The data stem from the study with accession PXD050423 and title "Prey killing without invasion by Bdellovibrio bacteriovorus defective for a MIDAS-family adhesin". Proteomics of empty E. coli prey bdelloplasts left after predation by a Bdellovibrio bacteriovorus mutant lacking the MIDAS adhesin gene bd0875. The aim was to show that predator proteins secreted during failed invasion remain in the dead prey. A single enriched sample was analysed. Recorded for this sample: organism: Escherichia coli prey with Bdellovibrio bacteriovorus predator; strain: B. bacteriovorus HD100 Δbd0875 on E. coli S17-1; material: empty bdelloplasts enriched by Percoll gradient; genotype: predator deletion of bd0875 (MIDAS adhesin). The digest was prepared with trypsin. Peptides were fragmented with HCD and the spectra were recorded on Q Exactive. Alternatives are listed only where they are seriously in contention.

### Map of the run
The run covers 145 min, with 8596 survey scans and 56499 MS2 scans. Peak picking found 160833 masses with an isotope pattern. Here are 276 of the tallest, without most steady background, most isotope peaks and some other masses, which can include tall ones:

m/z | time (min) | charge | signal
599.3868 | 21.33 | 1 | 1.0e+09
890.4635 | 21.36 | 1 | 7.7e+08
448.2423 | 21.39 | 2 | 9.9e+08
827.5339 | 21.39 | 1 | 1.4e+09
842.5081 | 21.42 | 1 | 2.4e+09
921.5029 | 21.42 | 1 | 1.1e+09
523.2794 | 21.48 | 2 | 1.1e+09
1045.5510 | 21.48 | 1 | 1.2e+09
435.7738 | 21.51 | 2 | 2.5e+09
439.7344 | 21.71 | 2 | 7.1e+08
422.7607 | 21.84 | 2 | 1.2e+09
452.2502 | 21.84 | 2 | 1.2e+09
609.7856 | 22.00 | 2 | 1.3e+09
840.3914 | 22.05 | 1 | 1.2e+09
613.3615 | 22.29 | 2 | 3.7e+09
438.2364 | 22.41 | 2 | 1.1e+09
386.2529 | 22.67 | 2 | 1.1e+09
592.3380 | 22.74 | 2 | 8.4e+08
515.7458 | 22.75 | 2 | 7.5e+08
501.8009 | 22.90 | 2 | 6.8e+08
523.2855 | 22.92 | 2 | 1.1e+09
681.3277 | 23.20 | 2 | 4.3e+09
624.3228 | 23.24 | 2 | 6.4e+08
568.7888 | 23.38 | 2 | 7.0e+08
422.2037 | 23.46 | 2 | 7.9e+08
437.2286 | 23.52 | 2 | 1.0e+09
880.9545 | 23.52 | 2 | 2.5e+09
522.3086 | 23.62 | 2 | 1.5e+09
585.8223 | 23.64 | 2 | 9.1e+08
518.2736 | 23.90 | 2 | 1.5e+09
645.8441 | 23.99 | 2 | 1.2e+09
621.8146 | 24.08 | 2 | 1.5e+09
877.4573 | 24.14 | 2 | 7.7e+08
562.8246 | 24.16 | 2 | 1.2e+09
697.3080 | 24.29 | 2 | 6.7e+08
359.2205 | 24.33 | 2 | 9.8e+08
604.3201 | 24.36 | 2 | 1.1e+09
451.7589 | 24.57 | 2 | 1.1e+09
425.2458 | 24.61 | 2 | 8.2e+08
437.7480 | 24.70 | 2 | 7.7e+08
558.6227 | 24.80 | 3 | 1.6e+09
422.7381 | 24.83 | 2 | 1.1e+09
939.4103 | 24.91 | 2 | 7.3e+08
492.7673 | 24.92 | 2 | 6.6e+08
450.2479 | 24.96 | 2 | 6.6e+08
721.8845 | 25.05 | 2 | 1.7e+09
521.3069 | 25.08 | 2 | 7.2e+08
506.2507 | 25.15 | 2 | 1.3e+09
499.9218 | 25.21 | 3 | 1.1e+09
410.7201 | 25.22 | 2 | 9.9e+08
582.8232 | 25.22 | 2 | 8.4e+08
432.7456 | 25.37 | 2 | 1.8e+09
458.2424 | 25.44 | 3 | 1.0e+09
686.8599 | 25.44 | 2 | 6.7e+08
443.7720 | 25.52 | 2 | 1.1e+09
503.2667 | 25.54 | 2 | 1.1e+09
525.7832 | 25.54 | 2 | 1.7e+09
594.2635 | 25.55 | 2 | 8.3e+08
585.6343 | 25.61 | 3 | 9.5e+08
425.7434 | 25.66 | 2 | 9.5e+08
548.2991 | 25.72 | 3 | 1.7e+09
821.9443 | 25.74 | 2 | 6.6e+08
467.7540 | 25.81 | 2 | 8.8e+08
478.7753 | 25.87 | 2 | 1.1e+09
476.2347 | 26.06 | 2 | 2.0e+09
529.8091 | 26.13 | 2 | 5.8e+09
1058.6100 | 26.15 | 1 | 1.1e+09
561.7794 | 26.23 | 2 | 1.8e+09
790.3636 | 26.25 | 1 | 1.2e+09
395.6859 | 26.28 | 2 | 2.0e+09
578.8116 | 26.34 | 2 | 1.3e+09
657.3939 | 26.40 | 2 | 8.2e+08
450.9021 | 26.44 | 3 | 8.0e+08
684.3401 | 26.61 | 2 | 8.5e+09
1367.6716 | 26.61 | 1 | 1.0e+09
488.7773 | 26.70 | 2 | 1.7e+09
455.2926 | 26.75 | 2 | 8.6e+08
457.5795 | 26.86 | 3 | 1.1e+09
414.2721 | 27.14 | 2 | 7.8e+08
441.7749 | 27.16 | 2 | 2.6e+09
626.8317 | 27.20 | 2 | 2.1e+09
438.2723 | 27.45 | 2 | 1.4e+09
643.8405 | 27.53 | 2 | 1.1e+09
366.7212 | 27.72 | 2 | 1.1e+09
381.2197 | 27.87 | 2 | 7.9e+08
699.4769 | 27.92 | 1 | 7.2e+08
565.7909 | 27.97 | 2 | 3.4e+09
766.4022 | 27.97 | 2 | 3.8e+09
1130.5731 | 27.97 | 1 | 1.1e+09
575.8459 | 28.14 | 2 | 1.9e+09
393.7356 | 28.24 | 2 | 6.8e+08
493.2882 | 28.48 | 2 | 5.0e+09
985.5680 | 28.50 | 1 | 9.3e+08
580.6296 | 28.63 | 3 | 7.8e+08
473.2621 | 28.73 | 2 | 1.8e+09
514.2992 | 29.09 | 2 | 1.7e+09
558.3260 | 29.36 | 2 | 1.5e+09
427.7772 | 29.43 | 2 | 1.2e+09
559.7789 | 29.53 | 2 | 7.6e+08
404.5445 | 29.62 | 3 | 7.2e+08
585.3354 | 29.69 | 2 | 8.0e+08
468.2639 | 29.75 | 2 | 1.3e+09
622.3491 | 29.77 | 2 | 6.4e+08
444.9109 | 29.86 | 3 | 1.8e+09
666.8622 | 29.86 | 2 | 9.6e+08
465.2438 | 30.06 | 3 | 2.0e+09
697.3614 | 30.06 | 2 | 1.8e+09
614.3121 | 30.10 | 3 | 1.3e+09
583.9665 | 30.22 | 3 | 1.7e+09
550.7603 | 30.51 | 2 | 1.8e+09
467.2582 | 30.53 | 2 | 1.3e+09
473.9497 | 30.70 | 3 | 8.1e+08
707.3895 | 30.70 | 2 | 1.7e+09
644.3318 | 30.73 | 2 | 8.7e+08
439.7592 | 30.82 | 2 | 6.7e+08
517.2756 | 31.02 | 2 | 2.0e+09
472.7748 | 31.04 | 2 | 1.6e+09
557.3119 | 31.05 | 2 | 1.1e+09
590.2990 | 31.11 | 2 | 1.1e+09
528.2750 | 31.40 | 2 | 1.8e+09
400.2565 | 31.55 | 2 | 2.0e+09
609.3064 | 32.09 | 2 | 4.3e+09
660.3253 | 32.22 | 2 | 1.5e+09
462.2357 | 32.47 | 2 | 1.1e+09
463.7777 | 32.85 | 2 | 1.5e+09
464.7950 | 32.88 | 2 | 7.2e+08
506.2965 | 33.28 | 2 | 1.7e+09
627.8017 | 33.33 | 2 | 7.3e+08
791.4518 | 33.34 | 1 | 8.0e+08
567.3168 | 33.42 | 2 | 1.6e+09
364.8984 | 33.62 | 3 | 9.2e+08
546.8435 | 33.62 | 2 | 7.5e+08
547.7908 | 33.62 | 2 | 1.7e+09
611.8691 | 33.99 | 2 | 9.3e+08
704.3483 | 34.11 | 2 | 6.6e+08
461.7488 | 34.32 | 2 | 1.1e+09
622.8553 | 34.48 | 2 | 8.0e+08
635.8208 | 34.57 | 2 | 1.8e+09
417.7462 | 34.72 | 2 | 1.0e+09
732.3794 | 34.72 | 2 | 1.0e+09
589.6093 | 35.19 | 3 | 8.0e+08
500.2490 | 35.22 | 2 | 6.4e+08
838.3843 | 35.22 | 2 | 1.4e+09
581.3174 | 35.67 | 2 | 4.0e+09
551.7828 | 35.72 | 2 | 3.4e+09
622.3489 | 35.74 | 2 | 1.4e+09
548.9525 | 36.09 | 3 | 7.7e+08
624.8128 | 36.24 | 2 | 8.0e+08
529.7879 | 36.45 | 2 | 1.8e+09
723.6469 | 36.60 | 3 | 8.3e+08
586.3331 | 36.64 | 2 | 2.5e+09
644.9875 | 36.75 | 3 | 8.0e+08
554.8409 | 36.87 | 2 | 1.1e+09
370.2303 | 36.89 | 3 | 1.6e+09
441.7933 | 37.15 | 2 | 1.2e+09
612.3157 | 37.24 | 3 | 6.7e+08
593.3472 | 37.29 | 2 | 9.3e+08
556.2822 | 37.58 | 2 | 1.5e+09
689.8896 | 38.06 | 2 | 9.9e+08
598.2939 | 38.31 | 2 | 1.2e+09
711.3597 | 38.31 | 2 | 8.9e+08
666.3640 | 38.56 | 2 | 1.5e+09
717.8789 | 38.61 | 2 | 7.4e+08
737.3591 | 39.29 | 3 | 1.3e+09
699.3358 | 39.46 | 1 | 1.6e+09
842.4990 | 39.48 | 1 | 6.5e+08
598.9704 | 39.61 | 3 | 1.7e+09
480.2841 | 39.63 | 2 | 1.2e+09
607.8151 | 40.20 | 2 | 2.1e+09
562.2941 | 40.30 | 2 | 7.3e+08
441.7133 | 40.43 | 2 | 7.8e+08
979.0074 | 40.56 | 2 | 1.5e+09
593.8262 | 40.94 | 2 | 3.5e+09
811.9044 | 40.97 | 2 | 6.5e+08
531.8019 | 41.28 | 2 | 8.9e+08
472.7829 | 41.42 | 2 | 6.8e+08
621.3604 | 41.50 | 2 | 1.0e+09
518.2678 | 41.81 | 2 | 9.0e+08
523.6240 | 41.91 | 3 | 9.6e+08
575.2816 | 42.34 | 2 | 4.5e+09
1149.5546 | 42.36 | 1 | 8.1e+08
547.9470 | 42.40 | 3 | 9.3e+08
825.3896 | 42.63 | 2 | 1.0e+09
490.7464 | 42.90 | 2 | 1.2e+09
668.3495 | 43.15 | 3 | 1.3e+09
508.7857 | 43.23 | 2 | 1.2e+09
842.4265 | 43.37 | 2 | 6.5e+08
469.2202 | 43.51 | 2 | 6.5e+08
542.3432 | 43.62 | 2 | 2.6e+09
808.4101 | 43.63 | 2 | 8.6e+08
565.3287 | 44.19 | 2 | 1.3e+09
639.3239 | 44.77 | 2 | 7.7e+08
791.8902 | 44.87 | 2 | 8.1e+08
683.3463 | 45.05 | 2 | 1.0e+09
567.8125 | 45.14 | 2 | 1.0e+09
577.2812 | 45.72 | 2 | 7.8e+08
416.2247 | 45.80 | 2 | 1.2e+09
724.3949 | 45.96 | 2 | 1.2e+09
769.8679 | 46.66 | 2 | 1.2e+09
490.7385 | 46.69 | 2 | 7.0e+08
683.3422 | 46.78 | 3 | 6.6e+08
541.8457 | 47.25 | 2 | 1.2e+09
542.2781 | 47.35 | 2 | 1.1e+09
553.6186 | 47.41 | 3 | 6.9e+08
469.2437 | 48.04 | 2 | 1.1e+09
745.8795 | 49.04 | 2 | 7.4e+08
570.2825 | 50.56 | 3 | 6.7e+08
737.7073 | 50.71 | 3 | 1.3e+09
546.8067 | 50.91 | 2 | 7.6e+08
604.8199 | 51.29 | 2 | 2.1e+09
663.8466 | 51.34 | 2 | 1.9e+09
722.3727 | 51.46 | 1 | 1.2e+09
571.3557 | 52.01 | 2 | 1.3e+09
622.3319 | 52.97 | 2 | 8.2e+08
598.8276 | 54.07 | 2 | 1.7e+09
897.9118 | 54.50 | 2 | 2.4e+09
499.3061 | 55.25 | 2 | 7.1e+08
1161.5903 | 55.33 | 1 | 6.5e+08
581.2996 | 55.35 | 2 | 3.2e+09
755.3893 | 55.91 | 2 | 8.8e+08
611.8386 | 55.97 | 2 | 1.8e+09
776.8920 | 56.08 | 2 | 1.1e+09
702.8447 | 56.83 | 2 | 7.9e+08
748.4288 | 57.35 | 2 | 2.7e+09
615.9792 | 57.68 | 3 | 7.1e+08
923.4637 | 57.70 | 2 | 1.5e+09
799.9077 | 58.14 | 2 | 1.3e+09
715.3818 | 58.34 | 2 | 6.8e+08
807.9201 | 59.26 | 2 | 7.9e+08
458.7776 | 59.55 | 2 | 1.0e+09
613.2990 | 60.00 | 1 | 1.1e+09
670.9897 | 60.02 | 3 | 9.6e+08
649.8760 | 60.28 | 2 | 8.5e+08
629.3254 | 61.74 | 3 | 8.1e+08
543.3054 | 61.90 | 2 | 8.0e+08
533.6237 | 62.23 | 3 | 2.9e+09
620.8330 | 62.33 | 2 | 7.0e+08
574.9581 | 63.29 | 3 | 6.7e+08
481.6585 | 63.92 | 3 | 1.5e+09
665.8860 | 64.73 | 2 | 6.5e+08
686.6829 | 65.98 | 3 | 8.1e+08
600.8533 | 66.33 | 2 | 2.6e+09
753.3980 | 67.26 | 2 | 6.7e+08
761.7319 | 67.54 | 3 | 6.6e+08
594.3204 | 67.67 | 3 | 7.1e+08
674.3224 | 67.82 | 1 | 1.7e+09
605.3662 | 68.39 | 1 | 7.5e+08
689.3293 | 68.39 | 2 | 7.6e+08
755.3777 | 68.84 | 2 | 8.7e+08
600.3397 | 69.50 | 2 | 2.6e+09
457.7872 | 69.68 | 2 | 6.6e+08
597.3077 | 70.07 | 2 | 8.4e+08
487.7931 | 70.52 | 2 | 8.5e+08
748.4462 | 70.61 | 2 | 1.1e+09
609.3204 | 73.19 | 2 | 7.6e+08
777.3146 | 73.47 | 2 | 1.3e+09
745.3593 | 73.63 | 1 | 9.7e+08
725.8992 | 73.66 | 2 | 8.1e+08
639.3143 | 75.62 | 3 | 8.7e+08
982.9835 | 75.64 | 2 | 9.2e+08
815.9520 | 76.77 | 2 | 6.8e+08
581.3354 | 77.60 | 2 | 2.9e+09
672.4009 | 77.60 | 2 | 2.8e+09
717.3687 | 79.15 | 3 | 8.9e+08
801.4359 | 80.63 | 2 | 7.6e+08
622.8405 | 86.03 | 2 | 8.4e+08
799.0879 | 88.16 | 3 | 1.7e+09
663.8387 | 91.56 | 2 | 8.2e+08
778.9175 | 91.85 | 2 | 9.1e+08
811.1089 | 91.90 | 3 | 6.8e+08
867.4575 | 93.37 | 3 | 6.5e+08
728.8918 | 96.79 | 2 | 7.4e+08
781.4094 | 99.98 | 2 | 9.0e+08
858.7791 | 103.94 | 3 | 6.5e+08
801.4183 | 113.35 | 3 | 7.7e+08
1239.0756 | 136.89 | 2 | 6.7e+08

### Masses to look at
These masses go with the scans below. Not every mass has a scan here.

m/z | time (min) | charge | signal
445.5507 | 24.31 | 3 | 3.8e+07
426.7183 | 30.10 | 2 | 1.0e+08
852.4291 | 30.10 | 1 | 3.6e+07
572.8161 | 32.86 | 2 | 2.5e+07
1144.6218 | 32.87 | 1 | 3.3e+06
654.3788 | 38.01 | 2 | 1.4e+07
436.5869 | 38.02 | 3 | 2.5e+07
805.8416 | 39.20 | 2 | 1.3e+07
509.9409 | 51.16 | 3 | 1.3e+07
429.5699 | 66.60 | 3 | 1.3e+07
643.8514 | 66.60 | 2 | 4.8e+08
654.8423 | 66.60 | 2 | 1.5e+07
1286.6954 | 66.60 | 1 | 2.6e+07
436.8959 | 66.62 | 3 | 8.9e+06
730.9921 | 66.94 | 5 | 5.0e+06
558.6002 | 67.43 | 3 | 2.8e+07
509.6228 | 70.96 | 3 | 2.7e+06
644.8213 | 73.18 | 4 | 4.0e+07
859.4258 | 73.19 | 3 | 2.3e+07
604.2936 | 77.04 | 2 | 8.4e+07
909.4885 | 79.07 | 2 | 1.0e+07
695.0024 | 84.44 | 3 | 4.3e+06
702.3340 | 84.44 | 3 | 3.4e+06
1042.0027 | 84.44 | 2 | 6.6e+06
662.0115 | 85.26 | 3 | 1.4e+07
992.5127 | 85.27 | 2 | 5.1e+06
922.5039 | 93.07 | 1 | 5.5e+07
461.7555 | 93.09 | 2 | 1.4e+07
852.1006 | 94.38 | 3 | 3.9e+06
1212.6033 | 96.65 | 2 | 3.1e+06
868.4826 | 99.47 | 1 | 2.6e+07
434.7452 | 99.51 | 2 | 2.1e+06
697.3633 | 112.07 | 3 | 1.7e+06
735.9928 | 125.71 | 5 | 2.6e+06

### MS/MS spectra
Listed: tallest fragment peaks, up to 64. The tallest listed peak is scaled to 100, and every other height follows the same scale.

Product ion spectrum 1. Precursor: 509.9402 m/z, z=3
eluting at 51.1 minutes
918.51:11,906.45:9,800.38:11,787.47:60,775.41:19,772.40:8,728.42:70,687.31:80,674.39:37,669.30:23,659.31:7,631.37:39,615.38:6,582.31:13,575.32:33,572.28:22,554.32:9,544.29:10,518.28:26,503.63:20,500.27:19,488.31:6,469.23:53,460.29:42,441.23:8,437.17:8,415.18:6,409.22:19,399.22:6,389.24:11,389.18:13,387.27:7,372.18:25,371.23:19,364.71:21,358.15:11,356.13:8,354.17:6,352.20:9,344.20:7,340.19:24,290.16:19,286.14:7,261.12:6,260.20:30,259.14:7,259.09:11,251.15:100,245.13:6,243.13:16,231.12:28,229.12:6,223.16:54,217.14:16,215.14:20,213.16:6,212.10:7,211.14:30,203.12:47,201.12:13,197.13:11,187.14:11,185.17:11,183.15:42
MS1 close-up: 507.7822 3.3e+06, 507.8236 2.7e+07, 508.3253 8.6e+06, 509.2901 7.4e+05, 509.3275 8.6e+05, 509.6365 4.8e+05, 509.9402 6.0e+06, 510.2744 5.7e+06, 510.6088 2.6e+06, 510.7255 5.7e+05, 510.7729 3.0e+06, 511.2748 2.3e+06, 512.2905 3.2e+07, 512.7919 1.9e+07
Fragment matches:
y2 260.20
y3 389.24
y4 518.28
y5 631.37
y6 728.42
y6++ 364.71
b2 251.15
b3 352.20
b4 409.22
b5 572.28
b6 687.31
y3-H2O 371.23
y4-H2O 500.27
b6-H2O 669.30
a2 223.16
a5 544.29
a6 659.31
int LP-CO 183.15
int LT-CO 187.14
int LT-H2O 197.13
int DL-CO 201.12
int LP 211.14
int LT 215.14
int DL 229.12
int LE 243.13
int EE 259.09
int PLE 340.19
int LEE-H2O 354.17
int LEE 372.18
int TGYD 437.17
int PLEE 469.23
int PLEEL 582.31
Putative peptide: HLTGYDLPLEELK
P(correct): 0.99

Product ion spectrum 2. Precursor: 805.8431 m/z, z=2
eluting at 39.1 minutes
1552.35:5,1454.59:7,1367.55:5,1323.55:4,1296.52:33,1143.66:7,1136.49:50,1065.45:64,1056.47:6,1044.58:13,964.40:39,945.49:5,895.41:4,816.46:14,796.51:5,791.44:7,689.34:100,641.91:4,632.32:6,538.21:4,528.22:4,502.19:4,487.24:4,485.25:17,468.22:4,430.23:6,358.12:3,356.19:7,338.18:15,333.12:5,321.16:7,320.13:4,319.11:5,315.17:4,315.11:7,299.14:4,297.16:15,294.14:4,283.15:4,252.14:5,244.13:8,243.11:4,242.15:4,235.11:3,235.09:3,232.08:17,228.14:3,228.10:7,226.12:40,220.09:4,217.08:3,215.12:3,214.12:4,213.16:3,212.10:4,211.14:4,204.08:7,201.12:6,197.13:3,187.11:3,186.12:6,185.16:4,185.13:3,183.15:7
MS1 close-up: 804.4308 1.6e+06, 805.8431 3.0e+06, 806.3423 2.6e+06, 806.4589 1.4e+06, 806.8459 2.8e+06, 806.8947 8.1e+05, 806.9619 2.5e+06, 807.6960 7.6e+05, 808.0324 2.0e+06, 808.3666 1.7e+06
Fragment matches:
y2 338.18
y3 485.25
y4 632.32
y5 689.34
y7 964.40
y8 1065.45
y9 1136.49
y10 1296.52
y11 1367.55
y12 1454.59
b3 244.13
b4 315.17
y2-NH3 321.16
y3-NH3 468.22
b3-H2O 226.12
b4-H2O 297.16
b6-H2O 528.22
int VS 187.11
int AC(cam)-CO 204.08
int AC(cam) 232.08
int C(cam)AT-H2O 315.11
int SAC(cam) 319.11
int DGF 320.13
int C(cam)AT 333.12
Putative peptide: GVSAC(cam)ATC(cam)DGFFYR
P(correct): 0.99

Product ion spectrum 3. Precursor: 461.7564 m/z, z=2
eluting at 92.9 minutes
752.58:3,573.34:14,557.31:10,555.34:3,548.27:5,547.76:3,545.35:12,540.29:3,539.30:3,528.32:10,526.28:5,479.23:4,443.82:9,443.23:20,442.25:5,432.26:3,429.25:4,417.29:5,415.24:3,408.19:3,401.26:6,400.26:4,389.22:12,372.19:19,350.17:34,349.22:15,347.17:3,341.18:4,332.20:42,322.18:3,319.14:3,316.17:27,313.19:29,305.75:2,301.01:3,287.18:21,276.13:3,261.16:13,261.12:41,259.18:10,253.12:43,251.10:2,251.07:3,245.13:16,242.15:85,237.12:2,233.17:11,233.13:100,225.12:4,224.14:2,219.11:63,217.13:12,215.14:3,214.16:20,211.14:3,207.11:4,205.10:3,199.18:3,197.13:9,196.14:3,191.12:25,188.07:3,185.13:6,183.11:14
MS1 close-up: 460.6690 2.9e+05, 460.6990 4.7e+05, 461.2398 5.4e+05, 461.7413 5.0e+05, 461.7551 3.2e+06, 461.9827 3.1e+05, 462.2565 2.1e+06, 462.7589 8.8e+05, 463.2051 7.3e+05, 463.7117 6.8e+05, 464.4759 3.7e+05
Fragment matches:
y2 253.12
y3 350.17
b2 219.11
b3 332.20
b5 573.34
b4-H2O 442.25
b4-NH3 443.23
a2 191.12
a5 545.35
int AIQ 313.19
Putative peptide: FAIQIPYA
P(correct): 0.90

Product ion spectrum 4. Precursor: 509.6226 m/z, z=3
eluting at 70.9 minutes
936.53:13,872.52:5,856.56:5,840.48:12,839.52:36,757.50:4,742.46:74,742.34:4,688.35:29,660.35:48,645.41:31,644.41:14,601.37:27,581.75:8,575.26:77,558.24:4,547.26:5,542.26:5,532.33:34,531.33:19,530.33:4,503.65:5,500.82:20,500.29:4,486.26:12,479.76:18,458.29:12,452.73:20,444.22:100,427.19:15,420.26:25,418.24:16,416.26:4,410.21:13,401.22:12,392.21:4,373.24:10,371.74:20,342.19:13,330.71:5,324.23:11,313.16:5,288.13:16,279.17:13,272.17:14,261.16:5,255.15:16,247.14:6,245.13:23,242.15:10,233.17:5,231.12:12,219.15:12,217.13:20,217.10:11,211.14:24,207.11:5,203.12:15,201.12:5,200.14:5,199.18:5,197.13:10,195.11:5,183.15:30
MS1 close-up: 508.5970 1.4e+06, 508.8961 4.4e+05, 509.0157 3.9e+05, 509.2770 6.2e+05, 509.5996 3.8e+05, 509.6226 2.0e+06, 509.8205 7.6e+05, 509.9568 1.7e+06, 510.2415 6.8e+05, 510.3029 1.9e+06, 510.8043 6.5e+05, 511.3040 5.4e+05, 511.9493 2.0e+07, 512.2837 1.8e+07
Fragment matches:
y2 272.17
y4 532.33
y5 645.41
y6 742.46
y6++ 371.74
y7 839.52
y7++ 420.26
b4 444.22
b5 575.26
b5++ 288.13
b6 688.35
y2-NH3 255.15
b4-NH3 427.19
b5-NH3 558.24
a6 660.35
int IP-CO 183.15
int PP 195.11
int IP 211.14
int LF-CO 233.17
int MI 245.13
int LF 261.16
int PLL 324.23
int MIP 342.19
Putative peptide: RTADMIPPLLFPR
P(correct): 0.99

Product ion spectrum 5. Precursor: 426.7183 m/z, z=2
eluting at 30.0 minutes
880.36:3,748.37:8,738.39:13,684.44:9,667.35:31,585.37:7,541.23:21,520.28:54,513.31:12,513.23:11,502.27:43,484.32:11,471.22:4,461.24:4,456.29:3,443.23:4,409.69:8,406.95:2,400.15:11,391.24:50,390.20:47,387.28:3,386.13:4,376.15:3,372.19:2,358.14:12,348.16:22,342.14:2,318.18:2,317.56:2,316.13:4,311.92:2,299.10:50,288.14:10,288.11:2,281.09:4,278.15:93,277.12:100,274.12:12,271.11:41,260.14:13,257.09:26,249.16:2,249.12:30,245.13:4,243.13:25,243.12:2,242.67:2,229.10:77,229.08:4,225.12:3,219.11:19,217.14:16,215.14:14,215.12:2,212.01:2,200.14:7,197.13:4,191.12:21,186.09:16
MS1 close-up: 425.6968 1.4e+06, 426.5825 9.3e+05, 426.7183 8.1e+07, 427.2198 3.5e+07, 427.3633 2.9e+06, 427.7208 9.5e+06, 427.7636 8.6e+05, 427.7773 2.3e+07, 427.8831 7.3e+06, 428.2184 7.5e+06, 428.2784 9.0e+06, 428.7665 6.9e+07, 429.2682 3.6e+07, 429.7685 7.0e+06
Fragment matches:
y2 278.15
y3 391.24
y4 520.28
y5 667.35
y6 738.39
b2 186.09
y2-H2O 260.14
y4-H2O 502.27
b3-NH3 316.13
int AFE 348.16
int FEL-H2O 372.19
int FEL 390.20
int AFEL 461.24
Putative peptide: NAFELMK
P(correct): 0.98

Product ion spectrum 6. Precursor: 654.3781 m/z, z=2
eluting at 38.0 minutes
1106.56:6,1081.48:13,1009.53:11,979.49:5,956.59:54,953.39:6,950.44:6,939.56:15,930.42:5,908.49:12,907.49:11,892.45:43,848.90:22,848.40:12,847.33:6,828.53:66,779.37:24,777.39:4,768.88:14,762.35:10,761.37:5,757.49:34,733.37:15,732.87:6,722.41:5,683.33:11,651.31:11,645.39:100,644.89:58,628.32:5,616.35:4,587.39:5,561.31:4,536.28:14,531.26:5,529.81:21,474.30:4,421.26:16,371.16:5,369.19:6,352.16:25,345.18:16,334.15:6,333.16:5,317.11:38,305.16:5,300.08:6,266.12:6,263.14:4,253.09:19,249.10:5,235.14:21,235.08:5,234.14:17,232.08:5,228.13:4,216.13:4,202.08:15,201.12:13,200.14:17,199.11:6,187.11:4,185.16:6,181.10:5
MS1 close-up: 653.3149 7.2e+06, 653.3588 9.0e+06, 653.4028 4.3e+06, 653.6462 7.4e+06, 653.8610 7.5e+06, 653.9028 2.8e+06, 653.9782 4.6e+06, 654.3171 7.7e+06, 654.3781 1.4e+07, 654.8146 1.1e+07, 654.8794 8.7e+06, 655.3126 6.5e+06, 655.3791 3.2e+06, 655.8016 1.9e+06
Fragment matches:
y4 474.30
y5 587.39
y7 757.49
y8 828.53
y9 956.59
b3 352.16
y9-NH3 939.56
b3-H2O 334.15
a2 187.11
Putative peptide: VDHQAGLLSLVR
P(correct): 0.85

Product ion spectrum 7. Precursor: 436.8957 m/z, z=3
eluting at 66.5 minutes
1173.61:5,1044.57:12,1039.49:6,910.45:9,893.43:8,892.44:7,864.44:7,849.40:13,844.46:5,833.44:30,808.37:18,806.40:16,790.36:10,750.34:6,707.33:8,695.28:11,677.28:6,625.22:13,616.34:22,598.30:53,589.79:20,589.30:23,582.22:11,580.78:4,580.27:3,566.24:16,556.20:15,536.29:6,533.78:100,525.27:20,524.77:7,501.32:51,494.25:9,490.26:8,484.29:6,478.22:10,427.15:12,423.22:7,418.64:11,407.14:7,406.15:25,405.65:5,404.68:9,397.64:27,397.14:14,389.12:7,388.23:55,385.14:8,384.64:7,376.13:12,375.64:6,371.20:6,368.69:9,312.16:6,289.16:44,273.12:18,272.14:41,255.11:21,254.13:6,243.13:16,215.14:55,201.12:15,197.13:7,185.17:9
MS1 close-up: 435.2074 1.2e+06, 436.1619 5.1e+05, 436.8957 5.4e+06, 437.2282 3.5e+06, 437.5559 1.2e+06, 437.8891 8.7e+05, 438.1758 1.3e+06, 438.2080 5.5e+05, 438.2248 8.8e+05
Fragment matches:
y2 289.16
y3 388.23
y4 501.32
y5 616.34
y8++ 490.26
y9++ 533.78
y10++ 598.30
b2 243.13
b7 808.37
y2-NH3 272.14
y3-NH3 371.20
y4-NH3 484.29
y6-NH3 750.34
y7-NH3 849.40
y9-H2O++ 524.77
y9-NH3++ 525.27
y10-H2O++ 589.30
y10-NH3++ 589.79
b3-H2O 312.16
b7-H2O 790.36
a2 215.14
int SL 201.12
Putative peptide: LESLVEDLVNR plus a sodium ion in place of a proton (+21.982 Da), site not determined
P(correct): 0.90

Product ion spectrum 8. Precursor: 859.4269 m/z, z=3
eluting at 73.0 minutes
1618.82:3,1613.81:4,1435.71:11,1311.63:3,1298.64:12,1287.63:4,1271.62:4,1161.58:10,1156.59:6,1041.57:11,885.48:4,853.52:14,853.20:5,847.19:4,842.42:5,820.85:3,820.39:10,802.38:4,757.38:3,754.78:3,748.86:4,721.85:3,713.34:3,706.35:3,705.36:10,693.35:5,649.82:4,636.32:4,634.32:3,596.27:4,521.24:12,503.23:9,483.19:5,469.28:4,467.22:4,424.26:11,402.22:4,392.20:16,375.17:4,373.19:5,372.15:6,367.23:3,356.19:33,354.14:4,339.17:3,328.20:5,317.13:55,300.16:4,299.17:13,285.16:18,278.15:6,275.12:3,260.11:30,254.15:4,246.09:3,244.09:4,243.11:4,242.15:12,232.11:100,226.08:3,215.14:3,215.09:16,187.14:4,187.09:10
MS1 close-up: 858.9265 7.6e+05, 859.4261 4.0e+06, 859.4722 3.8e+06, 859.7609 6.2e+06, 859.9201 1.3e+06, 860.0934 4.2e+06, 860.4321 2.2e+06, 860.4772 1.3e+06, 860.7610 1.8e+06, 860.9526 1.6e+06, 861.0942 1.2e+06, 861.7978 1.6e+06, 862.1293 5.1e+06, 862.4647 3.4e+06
Fragment matches:
y2 278.15
y3 392.20
y4 521.24
y5 634.32
y6 705.36
y7 820.39
y10 1161.58
y11 1298.64
y11++ 649.82
y12 1435.71
b2 260.11
b3 317.13
y3-NH3 375.17
y4-H2O 503.23
y7-H2O 802.38
a2 232.11
int NE-H2O 226.08
int IQ 242.15
int QN 243.11
int NE 244.09
int NM 246.09
int HH 275.12
int GIQ 299.17
int IDA 300.16
int QNE-H2O 354.14
int IQN 356.19
int QNE 372.15
Putative peptide: C(cam)VGIQNEQLVHHDIIDAIENMK
P(correct): 0.99

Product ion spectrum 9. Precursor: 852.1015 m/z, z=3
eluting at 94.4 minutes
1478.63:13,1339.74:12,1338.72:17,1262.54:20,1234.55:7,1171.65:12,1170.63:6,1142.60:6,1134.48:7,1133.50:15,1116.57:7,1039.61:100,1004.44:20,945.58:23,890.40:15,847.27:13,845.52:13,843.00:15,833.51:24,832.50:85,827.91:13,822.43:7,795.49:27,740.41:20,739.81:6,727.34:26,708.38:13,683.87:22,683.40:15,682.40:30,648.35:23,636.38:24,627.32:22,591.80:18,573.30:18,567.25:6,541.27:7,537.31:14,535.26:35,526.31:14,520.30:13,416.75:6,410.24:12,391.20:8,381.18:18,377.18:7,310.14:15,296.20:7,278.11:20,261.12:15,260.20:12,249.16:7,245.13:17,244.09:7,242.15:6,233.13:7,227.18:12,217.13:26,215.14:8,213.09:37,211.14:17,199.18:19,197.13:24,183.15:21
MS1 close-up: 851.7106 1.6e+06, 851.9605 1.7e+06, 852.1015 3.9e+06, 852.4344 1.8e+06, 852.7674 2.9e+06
Fragment matches:
y2 260.20
y4 537.31
y5 636.38
y7 832.50
y7++ 416.75
y8 945.58
b5 541.27
b7 727.34
b8 890.40
b9 1004.44
b10 1133.50
b10++ 567.25
b11 1262.54
b13-H2O 1478.63
b13-H2O++ 739.81
int PVV 296.20
int VNY 377.18
int NYL 391.20
int PVVN 410.24
int PVVNY 573.30
Putative peptide: GRPTEGEYNEEFSLLPVVNYLK
P(correct): 0.99

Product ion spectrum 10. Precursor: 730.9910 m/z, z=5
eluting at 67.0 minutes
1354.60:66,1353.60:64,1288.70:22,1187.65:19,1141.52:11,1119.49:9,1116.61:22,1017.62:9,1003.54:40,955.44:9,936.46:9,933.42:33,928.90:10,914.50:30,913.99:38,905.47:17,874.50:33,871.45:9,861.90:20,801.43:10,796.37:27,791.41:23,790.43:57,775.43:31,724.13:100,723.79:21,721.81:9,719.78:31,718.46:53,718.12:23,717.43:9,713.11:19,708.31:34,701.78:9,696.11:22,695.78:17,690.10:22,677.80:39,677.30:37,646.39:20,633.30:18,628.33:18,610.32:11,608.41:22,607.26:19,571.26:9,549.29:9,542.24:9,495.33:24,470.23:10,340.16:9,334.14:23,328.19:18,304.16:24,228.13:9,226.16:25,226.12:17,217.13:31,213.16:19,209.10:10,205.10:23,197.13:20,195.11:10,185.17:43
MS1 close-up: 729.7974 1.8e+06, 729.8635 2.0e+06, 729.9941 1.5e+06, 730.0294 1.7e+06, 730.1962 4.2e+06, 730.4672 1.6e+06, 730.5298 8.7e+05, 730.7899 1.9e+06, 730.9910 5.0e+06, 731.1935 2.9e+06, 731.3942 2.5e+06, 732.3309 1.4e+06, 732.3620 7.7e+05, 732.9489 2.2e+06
Fragment matches:
y5 646.39
y6 775.43
y7 874.50
y8 1003.54
y9 1116.61
y10 1187.65
y11 1288.70
y14++ 801.43
y16++ 913.99
y23+++ 871.45
b2 226.16
b5 495.33
b6 608.41
b15++ 790.43
y16-NH3++ 905.47
int PQN 340.16
Putative peptide: KPVVALESTIISHGM(ox)PFPQNAQTAIEVEETIRK at M+1
P(correct): 0.90

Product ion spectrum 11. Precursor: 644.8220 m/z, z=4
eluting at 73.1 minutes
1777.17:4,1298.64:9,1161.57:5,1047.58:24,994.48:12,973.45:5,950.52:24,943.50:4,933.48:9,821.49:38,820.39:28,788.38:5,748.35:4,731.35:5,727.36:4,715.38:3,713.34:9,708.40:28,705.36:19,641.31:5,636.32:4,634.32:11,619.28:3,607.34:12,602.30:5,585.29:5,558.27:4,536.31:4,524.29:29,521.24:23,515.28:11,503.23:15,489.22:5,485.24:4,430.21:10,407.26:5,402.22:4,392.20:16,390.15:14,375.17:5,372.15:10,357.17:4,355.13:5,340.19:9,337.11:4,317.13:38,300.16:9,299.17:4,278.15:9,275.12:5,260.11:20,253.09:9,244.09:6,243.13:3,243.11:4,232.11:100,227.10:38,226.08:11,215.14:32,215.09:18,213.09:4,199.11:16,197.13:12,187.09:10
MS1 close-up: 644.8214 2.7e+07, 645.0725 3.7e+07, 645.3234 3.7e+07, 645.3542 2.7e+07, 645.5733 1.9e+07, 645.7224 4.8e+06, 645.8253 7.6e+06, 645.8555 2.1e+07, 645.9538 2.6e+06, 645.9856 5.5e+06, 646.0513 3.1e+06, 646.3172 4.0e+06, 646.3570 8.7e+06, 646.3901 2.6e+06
Same neutral mass as scan 8, at another charge and at about the same time. Recurring here: that scan's y2, y3, y4, y5, y6, y7, y10 and y11.
Fragment matches:
y2 278.15
y3 392.20
y4 521.24
y5 634.32
y6 705.36
y7 820.39
y8 933.48
y10 1161.57
y11 1298.64
b2 260.11
b3 317.13
b4 430.21
b5 558.27
y3-NH3 375.17
y4-H2O 503.23
y11-NH3++ 641.31
a2 232.11
a4 402.22
int NE-H2O 226.08
int QN 243.11
int NE 244.09
int HD 253.09
int HH 275.12
int GIQ 299.17
int IDA 300.16
int IEN 357.17
int HHD 390.15
int IQNE 485.24
int VHHD 489.22
Putative peptide: C(cam)VGIQNEQLVHHDIIDAIENMK
P(correct): 0.99
Looks chimeric with: ELPELTAEFIK/2 at m/z 645.35, with b2 243.13, b3 340.19, y3 407.26, y4 536.31, y5 607.34, y6 708.40, y8 950.52, y9 1047.58

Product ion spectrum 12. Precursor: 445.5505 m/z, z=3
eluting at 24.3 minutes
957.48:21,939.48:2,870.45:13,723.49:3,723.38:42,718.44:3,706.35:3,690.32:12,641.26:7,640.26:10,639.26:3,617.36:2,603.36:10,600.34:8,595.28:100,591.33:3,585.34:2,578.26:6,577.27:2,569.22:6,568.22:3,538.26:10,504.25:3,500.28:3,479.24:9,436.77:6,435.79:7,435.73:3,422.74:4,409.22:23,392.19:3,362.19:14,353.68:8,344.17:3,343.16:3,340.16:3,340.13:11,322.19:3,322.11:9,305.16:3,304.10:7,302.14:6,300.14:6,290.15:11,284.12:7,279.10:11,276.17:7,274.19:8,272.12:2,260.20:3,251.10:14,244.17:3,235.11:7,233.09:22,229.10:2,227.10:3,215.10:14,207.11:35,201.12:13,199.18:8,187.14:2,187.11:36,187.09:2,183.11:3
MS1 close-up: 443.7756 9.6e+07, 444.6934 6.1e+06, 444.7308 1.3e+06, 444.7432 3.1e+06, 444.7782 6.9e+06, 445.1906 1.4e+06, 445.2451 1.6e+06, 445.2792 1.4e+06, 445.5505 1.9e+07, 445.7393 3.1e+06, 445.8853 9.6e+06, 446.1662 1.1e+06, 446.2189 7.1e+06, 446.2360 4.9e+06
Fragment matches:
y2 322.19
y3 409.22
y4 538.26
y5 595.28
y6 723.38
y6++ 362.19
y7 870.45
y7++ 435.73
y8 957.48
y8++ 479.24
b2 279.10
y2-NH3 305.16
y3-NH3 392.19
y5-H2O 577.27
y5-NH3 578.26
y6-NH3 706.35
y6-NH3++ 353.68
y8-H2O 939.48
a2 251.10
int VS 187.11
int SF-CO 207.11
int DV 215.10
int SF 235.11
int FK 276.17
int DVS-H2O 284.12
int DVS 302.14
Putative peptide: YDVSFKGESFR
P(correct): 0.99

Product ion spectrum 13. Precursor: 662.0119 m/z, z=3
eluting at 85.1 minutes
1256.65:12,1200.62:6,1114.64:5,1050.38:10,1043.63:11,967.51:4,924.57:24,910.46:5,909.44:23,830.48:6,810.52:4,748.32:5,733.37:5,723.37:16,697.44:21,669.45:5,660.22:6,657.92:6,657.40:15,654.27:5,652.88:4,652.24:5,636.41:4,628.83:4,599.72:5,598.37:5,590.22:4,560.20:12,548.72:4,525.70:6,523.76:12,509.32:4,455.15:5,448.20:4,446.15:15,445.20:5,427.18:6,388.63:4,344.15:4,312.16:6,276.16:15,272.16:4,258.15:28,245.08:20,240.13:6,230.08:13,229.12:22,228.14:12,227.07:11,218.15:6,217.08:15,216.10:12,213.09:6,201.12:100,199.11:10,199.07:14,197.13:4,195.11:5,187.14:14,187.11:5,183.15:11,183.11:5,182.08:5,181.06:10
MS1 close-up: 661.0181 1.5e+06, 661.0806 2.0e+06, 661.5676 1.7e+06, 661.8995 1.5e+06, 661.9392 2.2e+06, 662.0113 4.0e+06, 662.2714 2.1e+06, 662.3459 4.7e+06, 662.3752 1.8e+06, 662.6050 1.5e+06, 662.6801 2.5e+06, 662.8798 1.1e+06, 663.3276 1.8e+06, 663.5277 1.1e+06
Fragment matches:
y2 218.15
y7 723.37
y8 909.44
y9++ 523.76
y11 1256.65
y11++ 628.83
b2 229.12
b3 344.15
b4 445.20
b4-H2O 427.18
b17-H2O++ 910.46
a2 201.12
int GVA 228.14
int TIG 272.16
Putative peptide: DIDTIGIPIHWGYEGVAK
P(correct): 0.90

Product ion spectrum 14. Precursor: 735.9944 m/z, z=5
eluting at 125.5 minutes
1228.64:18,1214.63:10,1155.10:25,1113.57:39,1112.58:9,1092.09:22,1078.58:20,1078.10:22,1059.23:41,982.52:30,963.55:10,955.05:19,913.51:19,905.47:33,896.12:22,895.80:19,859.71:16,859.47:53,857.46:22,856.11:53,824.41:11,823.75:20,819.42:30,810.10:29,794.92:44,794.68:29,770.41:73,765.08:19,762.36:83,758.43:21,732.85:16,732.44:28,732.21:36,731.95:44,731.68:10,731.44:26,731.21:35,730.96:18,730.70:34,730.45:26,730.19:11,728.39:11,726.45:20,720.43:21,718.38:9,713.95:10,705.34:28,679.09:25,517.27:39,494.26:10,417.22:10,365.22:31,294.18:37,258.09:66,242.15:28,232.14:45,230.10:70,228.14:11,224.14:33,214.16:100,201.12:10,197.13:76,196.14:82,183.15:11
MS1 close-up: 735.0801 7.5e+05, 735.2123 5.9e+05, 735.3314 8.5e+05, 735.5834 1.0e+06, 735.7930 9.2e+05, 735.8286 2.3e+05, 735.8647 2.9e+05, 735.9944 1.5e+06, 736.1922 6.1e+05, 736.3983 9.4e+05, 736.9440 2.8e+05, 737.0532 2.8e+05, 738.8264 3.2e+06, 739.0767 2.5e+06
Fragment matches:
y2 294.18
y3 365.22
y4 494.26
y6 720.43
y8 982.52
y9 1113.57
y27+++ 1059.23
y28+++ 1112.58
b2 242.15
b2-H2O 224.14
a2 214.16
Putative peptide: QLPC(cam)PAELLRLTIPRATYTQTHMDFIIEAFK at M+2
P(correct): 0.90

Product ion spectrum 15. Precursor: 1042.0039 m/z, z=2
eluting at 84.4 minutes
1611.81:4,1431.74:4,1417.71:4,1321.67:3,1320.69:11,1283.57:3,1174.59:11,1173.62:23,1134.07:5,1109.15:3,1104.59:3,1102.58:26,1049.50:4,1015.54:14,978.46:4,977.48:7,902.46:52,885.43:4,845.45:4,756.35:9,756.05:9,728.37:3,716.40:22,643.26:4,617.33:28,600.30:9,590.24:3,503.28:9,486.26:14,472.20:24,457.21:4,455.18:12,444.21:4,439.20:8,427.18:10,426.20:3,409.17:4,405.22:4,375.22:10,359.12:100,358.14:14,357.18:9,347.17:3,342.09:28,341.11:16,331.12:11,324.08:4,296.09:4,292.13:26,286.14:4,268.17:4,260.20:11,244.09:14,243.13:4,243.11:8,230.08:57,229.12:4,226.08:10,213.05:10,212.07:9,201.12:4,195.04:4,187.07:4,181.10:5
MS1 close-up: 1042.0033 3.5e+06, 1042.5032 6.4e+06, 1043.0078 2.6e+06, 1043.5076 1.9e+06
Fragment matches:
y2 260.20
y3 375.22
y4 503.28
y5 617.33
y6 716.40
y8 902.46
y9 1015.54
y10 1102.58
y11 1173.62
y12 1320.69
y14 1611.81
b2 230.08
b3 359.12
b4 472.20
y5-NH3 600.30
y8-NH3 885.43
b2-H2O 212.07
b2-NH3 213.05
b3-H2O 341.11
b3-NH3 342.09
b4-NH3 455.18
a3 331.12
a4 444.21
int GE 187.07
int SI 201.12
int NE-H2O 226.08
int EV 229.12
int NQ 243.11
int EI 243.13
int NE 244.09
int GEV 286.14
int YQ 292.13
int QFA 347.17
int NEI 357.18
int NQD 358.14
int IYQ 405.22
int YQF 439.20
int VNQD 457.21
Putative peptide: DNEIYQFASIGEVNQDLK
P(correct): 0.99

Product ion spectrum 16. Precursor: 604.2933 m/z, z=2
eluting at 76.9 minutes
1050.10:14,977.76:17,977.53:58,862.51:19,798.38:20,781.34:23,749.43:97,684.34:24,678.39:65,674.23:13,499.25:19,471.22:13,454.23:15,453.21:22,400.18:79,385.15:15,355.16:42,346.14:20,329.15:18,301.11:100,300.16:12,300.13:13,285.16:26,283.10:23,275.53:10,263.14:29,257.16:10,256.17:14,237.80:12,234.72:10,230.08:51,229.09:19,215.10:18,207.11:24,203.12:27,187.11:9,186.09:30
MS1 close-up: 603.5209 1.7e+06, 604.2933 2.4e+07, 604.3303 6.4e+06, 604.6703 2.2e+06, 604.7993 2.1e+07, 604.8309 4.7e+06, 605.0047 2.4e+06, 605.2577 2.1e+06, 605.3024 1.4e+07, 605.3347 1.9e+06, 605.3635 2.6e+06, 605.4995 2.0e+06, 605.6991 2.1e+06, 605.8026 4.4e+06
Fragment matches:
y2 263.14
b2 215.10
b4 329.15
b5 400.18
b6 499.25
b8 684.34
b9 798.38
b9-NH3 781.34
a2 187.11
int GGA 186.09
int DGG 230.08
int VAN 285.16
int ANN 300.13
int DGGA 301.11
Putative peptide: VDGGAVANNFLM
P(correct): 0.99

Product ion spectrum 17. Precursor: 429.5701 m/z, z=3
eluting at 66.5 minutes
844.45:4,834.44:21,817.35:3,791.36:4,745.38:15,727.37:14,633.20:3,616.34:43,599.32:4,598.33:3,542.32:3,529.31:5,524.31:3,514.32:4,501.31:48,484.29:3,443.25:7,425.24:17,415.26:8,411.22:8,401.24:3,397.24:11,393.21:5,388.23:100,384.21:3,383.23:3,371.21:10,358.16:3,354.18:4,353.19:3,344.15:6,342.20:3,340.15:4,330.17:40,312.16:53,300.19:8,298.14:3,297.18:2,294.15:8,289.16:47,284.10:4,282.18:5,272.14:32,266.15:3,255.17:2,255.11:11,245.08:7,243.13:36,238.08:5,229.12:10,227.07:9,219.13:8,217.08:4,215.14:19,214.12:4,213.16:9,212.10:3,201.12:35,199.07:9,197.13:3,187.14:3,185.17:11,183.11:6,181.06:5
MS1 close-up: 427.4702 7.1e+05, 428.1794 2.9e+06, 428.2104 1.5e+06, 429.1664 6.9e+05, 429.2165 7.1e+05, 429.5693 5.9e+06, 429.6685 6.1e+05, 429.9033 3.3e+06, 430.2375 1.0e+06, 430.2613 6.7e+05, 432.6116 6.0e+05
Relative to scan 7, the neutral mass is about 21.98 Da lighter. Recurring here: scan 7's b2, y2, y3, y4 and y5.
Fragment matches:
y2 289.16
y3 388.23
y4 501.31
y5 616.34
y6 745.38
y7 844.45
b2 243.13
b3 330.17
b4 443.25
b5 542.32
y2-NH3 272.14
y3-NH3 371.21
y4-NH3 484.29
y5-H2O 598.33
y5-NH3 599.32
y6-H2O 727.37
b3-H2O 312.16
b4-H2O 425.24
b5-H2O 524.31
a2 215.14
a4 415.26
a5 514.32
int SL-H2O 183.11
int LV-CO 185.17
int ES-H2O 199.07
int SL 201.12
int LV 213.16
int VN 214.12
int ES 217.08
int ED-H2O 227.07
int VE 229.12
int ED 245.08
int SLV-H2O 282.18
int SLV 300.19
int EDL-H2O 340.15
int LVE 342.20
int VED 344.15
int EDL 358.16
Putative peptide: LESLVEDLVNR
P(correct): 0.99

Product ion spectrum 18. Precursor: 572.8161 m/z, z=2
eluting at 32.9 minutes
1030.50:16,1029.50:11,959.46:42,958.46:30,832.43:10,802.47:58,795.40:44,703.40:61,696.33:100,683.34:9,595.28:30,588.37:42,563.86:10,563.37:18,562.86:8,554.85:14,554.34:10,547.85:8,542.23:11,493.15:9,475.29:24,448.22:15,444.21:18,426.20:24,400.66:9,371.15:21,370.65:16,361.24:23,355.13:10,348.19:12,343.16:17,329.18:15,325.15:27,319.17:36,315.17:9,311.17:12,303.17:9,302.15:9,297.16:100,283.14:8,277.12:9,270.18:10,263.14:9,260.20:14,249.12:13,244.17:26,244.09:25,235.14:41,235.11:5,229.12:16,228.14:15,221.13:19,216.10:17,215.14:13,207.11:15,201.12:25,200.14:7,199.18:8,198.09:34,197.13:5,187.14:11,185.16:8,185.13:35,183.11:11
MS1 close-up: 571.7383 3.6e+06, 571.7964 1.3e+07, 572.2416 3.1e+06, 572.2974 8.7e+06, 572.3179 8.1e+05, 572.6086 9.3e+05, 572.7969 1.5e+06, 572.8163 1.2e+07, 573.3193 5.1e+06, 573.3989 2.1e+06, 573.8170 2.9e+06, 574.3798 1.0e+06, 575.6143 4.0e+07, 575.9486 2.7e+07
Fragment matches:
y2 260.20
y3 361.24
y4 475.29
y5 588.37
y6 703.40
y7 802.47
b3 244.09
b4 343.16
b4-H2O 325.15
a3 216.10
a4 315.17
int LNT-H2O 311.17
int LNT 329.18
int DLNT 444.21
Putative peptide: EGGVVDLNTLK
P(correct): 0.99

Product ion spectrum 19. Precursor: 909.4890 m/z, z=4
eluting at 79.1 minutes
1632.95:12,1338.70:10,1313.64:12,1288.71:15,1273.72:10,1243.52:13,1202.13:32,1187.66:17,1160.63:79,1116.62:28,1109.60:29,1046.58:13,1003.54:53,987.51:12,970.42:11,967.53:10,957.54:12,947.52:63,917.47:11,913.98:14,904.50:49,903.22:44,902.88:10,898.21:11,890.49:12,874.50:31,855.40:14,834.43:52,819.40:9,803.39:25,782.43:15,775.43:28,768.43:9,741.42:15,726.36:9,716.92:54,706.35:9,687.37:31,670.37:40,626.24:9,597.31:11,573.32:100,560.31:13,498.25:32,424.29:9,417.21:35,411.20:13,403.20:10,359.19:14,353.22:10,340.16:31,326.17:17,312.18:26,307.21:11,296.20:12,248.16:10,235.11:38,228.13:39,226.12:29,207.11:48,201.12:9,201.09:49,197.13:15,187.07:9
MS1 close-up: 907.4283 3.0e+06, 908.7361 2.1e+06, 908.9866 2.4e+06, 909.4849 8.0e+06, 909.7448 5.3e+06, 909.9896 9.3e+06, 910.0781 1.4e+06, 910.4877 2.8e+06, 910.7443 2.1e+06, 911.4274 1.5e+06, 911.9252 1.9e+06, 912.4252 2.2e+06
Fragment matches:
y6 775.43
y7 874.50
y8 1003.54
y9 1116.62
y10 1187.66
y11 1288.71
y16++ 913.98
y17++ 987.51
b4 424.29
b14++ 716.92
b15++ 782.43
b17++ 904.50
b21++ 1109.60
b3-H2O 307.21
b6-NH3++ 296.20
int PQN 340.16
int PQNA 411.20
Putative peptide: KPVVALESTIISHGMPFPQNAQTAIEVEETIRK at M+1
P(correct): 0.90

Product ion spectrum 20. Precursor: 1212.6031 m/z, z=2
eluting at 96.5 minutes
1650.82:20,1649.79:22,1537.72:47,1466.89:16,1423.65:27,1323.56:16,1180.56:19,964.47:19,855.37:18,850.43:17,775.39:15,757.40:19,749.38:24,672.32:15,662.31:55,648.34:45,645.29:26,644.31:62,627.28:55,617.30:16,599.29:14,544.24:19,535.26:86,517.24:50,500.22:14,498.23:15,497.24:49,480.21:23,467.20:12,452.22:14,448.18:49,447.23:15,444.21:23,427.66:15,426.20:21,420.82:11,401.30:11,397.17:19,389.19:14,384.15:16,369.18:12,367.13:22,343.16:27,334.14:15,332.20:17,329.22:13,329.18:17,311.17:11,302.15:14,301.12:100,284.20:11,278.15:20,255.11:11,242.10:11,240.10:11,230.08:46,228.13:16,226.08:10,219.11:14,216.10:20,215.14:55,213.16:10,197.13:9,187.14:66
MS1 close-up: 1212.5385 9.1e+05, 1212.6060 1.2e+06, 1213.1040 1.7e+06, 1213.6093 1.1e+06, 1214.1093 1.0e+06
Fragment matches:
y2 278.15
y4 535.26
y5 648.34
y6 749.38
y7 850.43
y8 964.47
y12 1423.65
y14 1649.79
b2 215.14
b3 329.18
b4 444.21
b6 662.31
b7 775.39
y3-NH3 389.19
y4-H2O 517.24
b2-H2O 197.13
b3-H2O 311.17
b4-H2O 426.20
b5-H2O 497.24
b5-NH3 498.23
b6-H2O 644.31
b6-NH3 645.29
b7-H2O 757.40
a2 187.14
int SQ 216.10
int AF 219.11
int LN 228.13
int ND 230.08
int NDA 301.12
int AFI 332.20
int DAF 334.14
int LND 343.16
int NDAF 448.18
Putative peptide: TLNDAFIILDESQNTTIEQMK
P(correct): 0.99

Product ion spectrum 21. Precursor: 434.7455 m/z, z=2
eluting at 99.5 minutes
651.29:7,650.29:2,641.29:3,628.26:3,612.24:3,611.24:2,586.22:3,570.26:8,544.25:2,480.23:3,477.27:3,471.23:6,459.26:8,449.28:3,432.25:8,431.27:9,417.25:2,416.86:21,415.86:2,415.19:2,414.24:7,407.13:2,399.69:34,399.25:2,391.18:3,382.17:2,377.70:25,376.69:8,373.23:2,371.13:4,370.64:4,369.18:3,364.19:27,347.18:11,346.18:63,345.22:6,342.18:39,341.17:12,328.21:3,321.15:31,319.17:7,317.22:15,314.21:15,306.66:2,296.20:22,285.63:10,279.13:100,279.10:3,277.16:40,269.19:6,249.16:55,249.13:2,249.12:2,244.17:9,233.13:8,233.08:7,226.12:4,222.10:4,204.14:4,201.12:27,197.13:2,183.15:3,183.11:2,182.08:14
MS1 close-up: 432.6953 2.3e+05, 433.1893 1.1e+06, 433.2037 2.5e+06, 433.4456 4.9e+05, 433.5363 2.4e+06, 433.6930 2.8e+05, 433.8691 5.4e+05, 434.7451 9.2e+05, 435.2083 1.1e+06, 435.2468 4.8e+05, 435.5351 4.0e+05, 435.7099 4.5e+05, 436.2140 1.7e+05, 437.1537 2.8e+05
Fragment matches:
y1 182.08
y2 279.13
b2 277.16
b3 364.19
b4 477.27
b3-H2O 346.18
b4-H2O 459.26
a2 249.16
a4 449.28
int LS-H2O 183.11
int LS 201.12
int LSL-H2O 296.20
int LSL 314.21
Putative peptide: YLSLLPY
P(correct): 0.95

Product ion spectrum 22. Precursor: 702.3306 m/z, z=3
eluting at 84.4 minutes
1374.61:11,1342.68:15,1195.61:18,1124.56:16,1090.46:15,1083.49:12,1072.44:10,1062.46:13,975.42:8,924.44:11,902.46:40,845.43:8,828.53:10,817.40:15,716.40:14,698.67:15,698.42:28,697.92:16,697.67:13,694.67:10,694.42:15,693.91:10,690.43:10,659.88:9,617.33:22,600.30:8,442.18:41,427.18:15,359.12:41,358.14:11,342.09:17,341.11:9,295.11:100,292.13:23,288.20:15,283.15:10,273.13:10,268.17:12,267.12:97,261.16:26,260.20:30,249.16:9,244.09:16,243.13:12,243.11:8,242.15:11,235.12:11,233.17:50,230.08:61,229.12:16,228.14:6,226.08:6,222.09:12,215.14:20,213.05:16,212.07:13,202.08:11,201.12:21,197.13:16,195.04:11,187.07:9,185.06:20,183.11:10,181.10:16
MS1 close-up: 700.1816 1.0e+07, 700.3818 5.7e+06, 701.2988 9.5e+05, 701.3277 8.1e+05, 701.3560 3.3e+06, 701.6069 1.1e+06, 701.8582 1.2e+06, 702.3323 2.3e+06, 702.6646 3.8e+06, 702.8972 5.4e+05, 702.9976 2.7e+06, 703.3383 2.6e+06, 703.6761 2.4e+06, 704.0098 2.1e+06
Fragment matches: none made
Putative peptide: no peptide assigned

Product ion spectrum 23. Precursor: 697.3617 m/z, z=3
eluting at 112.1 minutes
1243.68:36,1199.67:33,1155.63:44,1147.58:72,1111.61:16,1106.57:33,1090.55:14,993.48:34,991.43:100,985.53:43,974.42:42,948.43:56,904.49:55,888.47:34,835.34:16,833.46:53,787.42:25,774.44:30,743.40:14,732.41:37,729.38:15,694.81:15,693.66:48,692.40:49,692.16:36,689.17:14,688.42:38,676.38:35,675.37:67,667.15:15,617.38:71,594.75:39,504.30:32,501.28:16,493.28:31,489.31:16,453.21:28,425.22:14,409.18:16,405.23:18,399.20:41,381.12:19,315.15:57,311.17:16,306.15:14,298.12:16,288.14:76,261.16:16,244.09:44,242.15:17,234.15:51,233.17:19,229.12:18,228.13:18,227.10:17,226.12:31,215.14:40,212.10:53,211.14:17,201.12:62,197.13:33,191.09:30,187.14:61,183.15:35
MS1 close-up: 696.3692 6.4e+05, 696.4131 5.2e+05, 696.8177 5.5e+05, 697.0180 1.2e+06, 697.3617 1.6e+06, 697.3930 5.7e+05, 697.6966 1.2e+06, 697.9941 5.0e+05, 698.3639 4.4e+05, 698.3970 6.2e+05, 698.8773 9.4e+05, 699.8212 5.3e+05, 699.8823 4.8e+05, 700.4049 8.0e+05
Fragment matches:
y3 405.23
y4 504.30
y5 617.38
y6 732.41
y7 833.46
y8 904.49
y10 1090.55
y11 1147.58
y17++ 888.47
b2 315.15
b6 729.38
b2-NH3 298.12
int LGG 228.13
int GGE 244.09
Putative peptide: WQVPAFTLGGEATDIVVMR
P(correct): 0.99

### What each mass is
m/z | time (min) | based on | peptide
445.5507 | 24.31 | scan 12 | YDVSFKGESFR
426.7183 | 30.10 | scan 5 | NAFELMK
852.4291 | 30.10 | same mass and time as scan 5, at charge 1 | NAFELMK
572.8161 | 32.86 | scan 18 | EGGVVDLNTLK
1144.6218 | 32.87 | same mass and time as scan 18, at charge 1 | EGGVVDLNTLK
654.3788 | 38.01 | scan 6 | VDHQAGLLSLVR
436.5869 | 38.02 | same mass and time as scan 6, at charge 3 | VDHQAGLLSLVR
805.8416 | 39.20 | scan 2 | GVSAC(cam)ATC(cam)DGFFYR
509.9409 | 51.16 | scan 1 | HLTGYDLPLEELK
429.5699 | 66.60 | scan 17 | LESLVEDLVNR
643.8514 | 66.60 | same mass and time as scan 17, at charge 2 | LESLVEDLVNR
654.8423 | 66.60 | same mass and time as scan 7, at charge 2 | LESLVEDLVNR and a sodium ion in place of a proton (+21.982 Da), position not fixed by the fragments
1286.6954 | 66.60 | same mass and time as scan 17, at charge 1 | LESLVEDLVNR
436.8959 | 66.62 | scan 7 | LESLVEDLVNR plus a sodium ion in place of a proton (+21.982 Da), site not determined
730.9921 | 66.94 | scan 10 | KPVVALESTIISHGM(ox)PFPQNAQTAIEVEETIRK at M+1
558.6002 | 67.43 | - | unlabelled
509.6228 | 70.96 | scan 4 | RTADMIPPLLFPR
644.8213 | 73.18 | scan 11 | C(cam)VGIQNEQLVHHDIIDAIENMK
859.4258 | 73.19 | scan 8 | C(cam)VGIQNEQLVHHDIIDAIENMK
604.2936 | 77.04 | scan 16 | VDGGAVANNFLM
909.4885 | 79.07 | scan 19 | KPVVALESTIISHGMPFPQNAQTAIEVEETIRK at M+1
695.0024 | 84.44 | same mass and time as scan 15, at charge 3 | DNEIYQFASIGEVNQDLK
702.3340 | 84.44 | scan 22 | unlabelled
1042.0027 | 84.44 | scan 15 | DNEIYQFASIGEVNQDLK
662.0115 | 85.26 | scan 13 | DIDTIGIPIHWGYEGVAK
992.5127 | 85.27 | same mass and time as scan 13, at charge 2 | DIDTIGIPIHWGYEGVAK
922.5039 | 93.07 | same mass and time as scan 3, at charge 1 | FAIQIPYA
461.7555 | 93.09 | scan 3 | FAIQIPYA
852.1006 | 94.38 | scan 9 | GRPTEGEYNEEFSLLPVVNYLK
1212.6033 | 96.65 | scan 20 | TLNDAFIILDESQNTTIEQMK
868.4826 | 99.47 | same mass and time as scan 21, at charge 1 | YLSLLPY
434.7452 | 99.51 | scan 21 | YLSLLPY
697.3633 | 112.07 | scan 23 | WQVPAFTLGGEATDIVVMR
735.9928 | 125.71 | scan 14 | QLPC(cam)PAELLRLTIPRATYTQTHMDFIIEAFK at M+2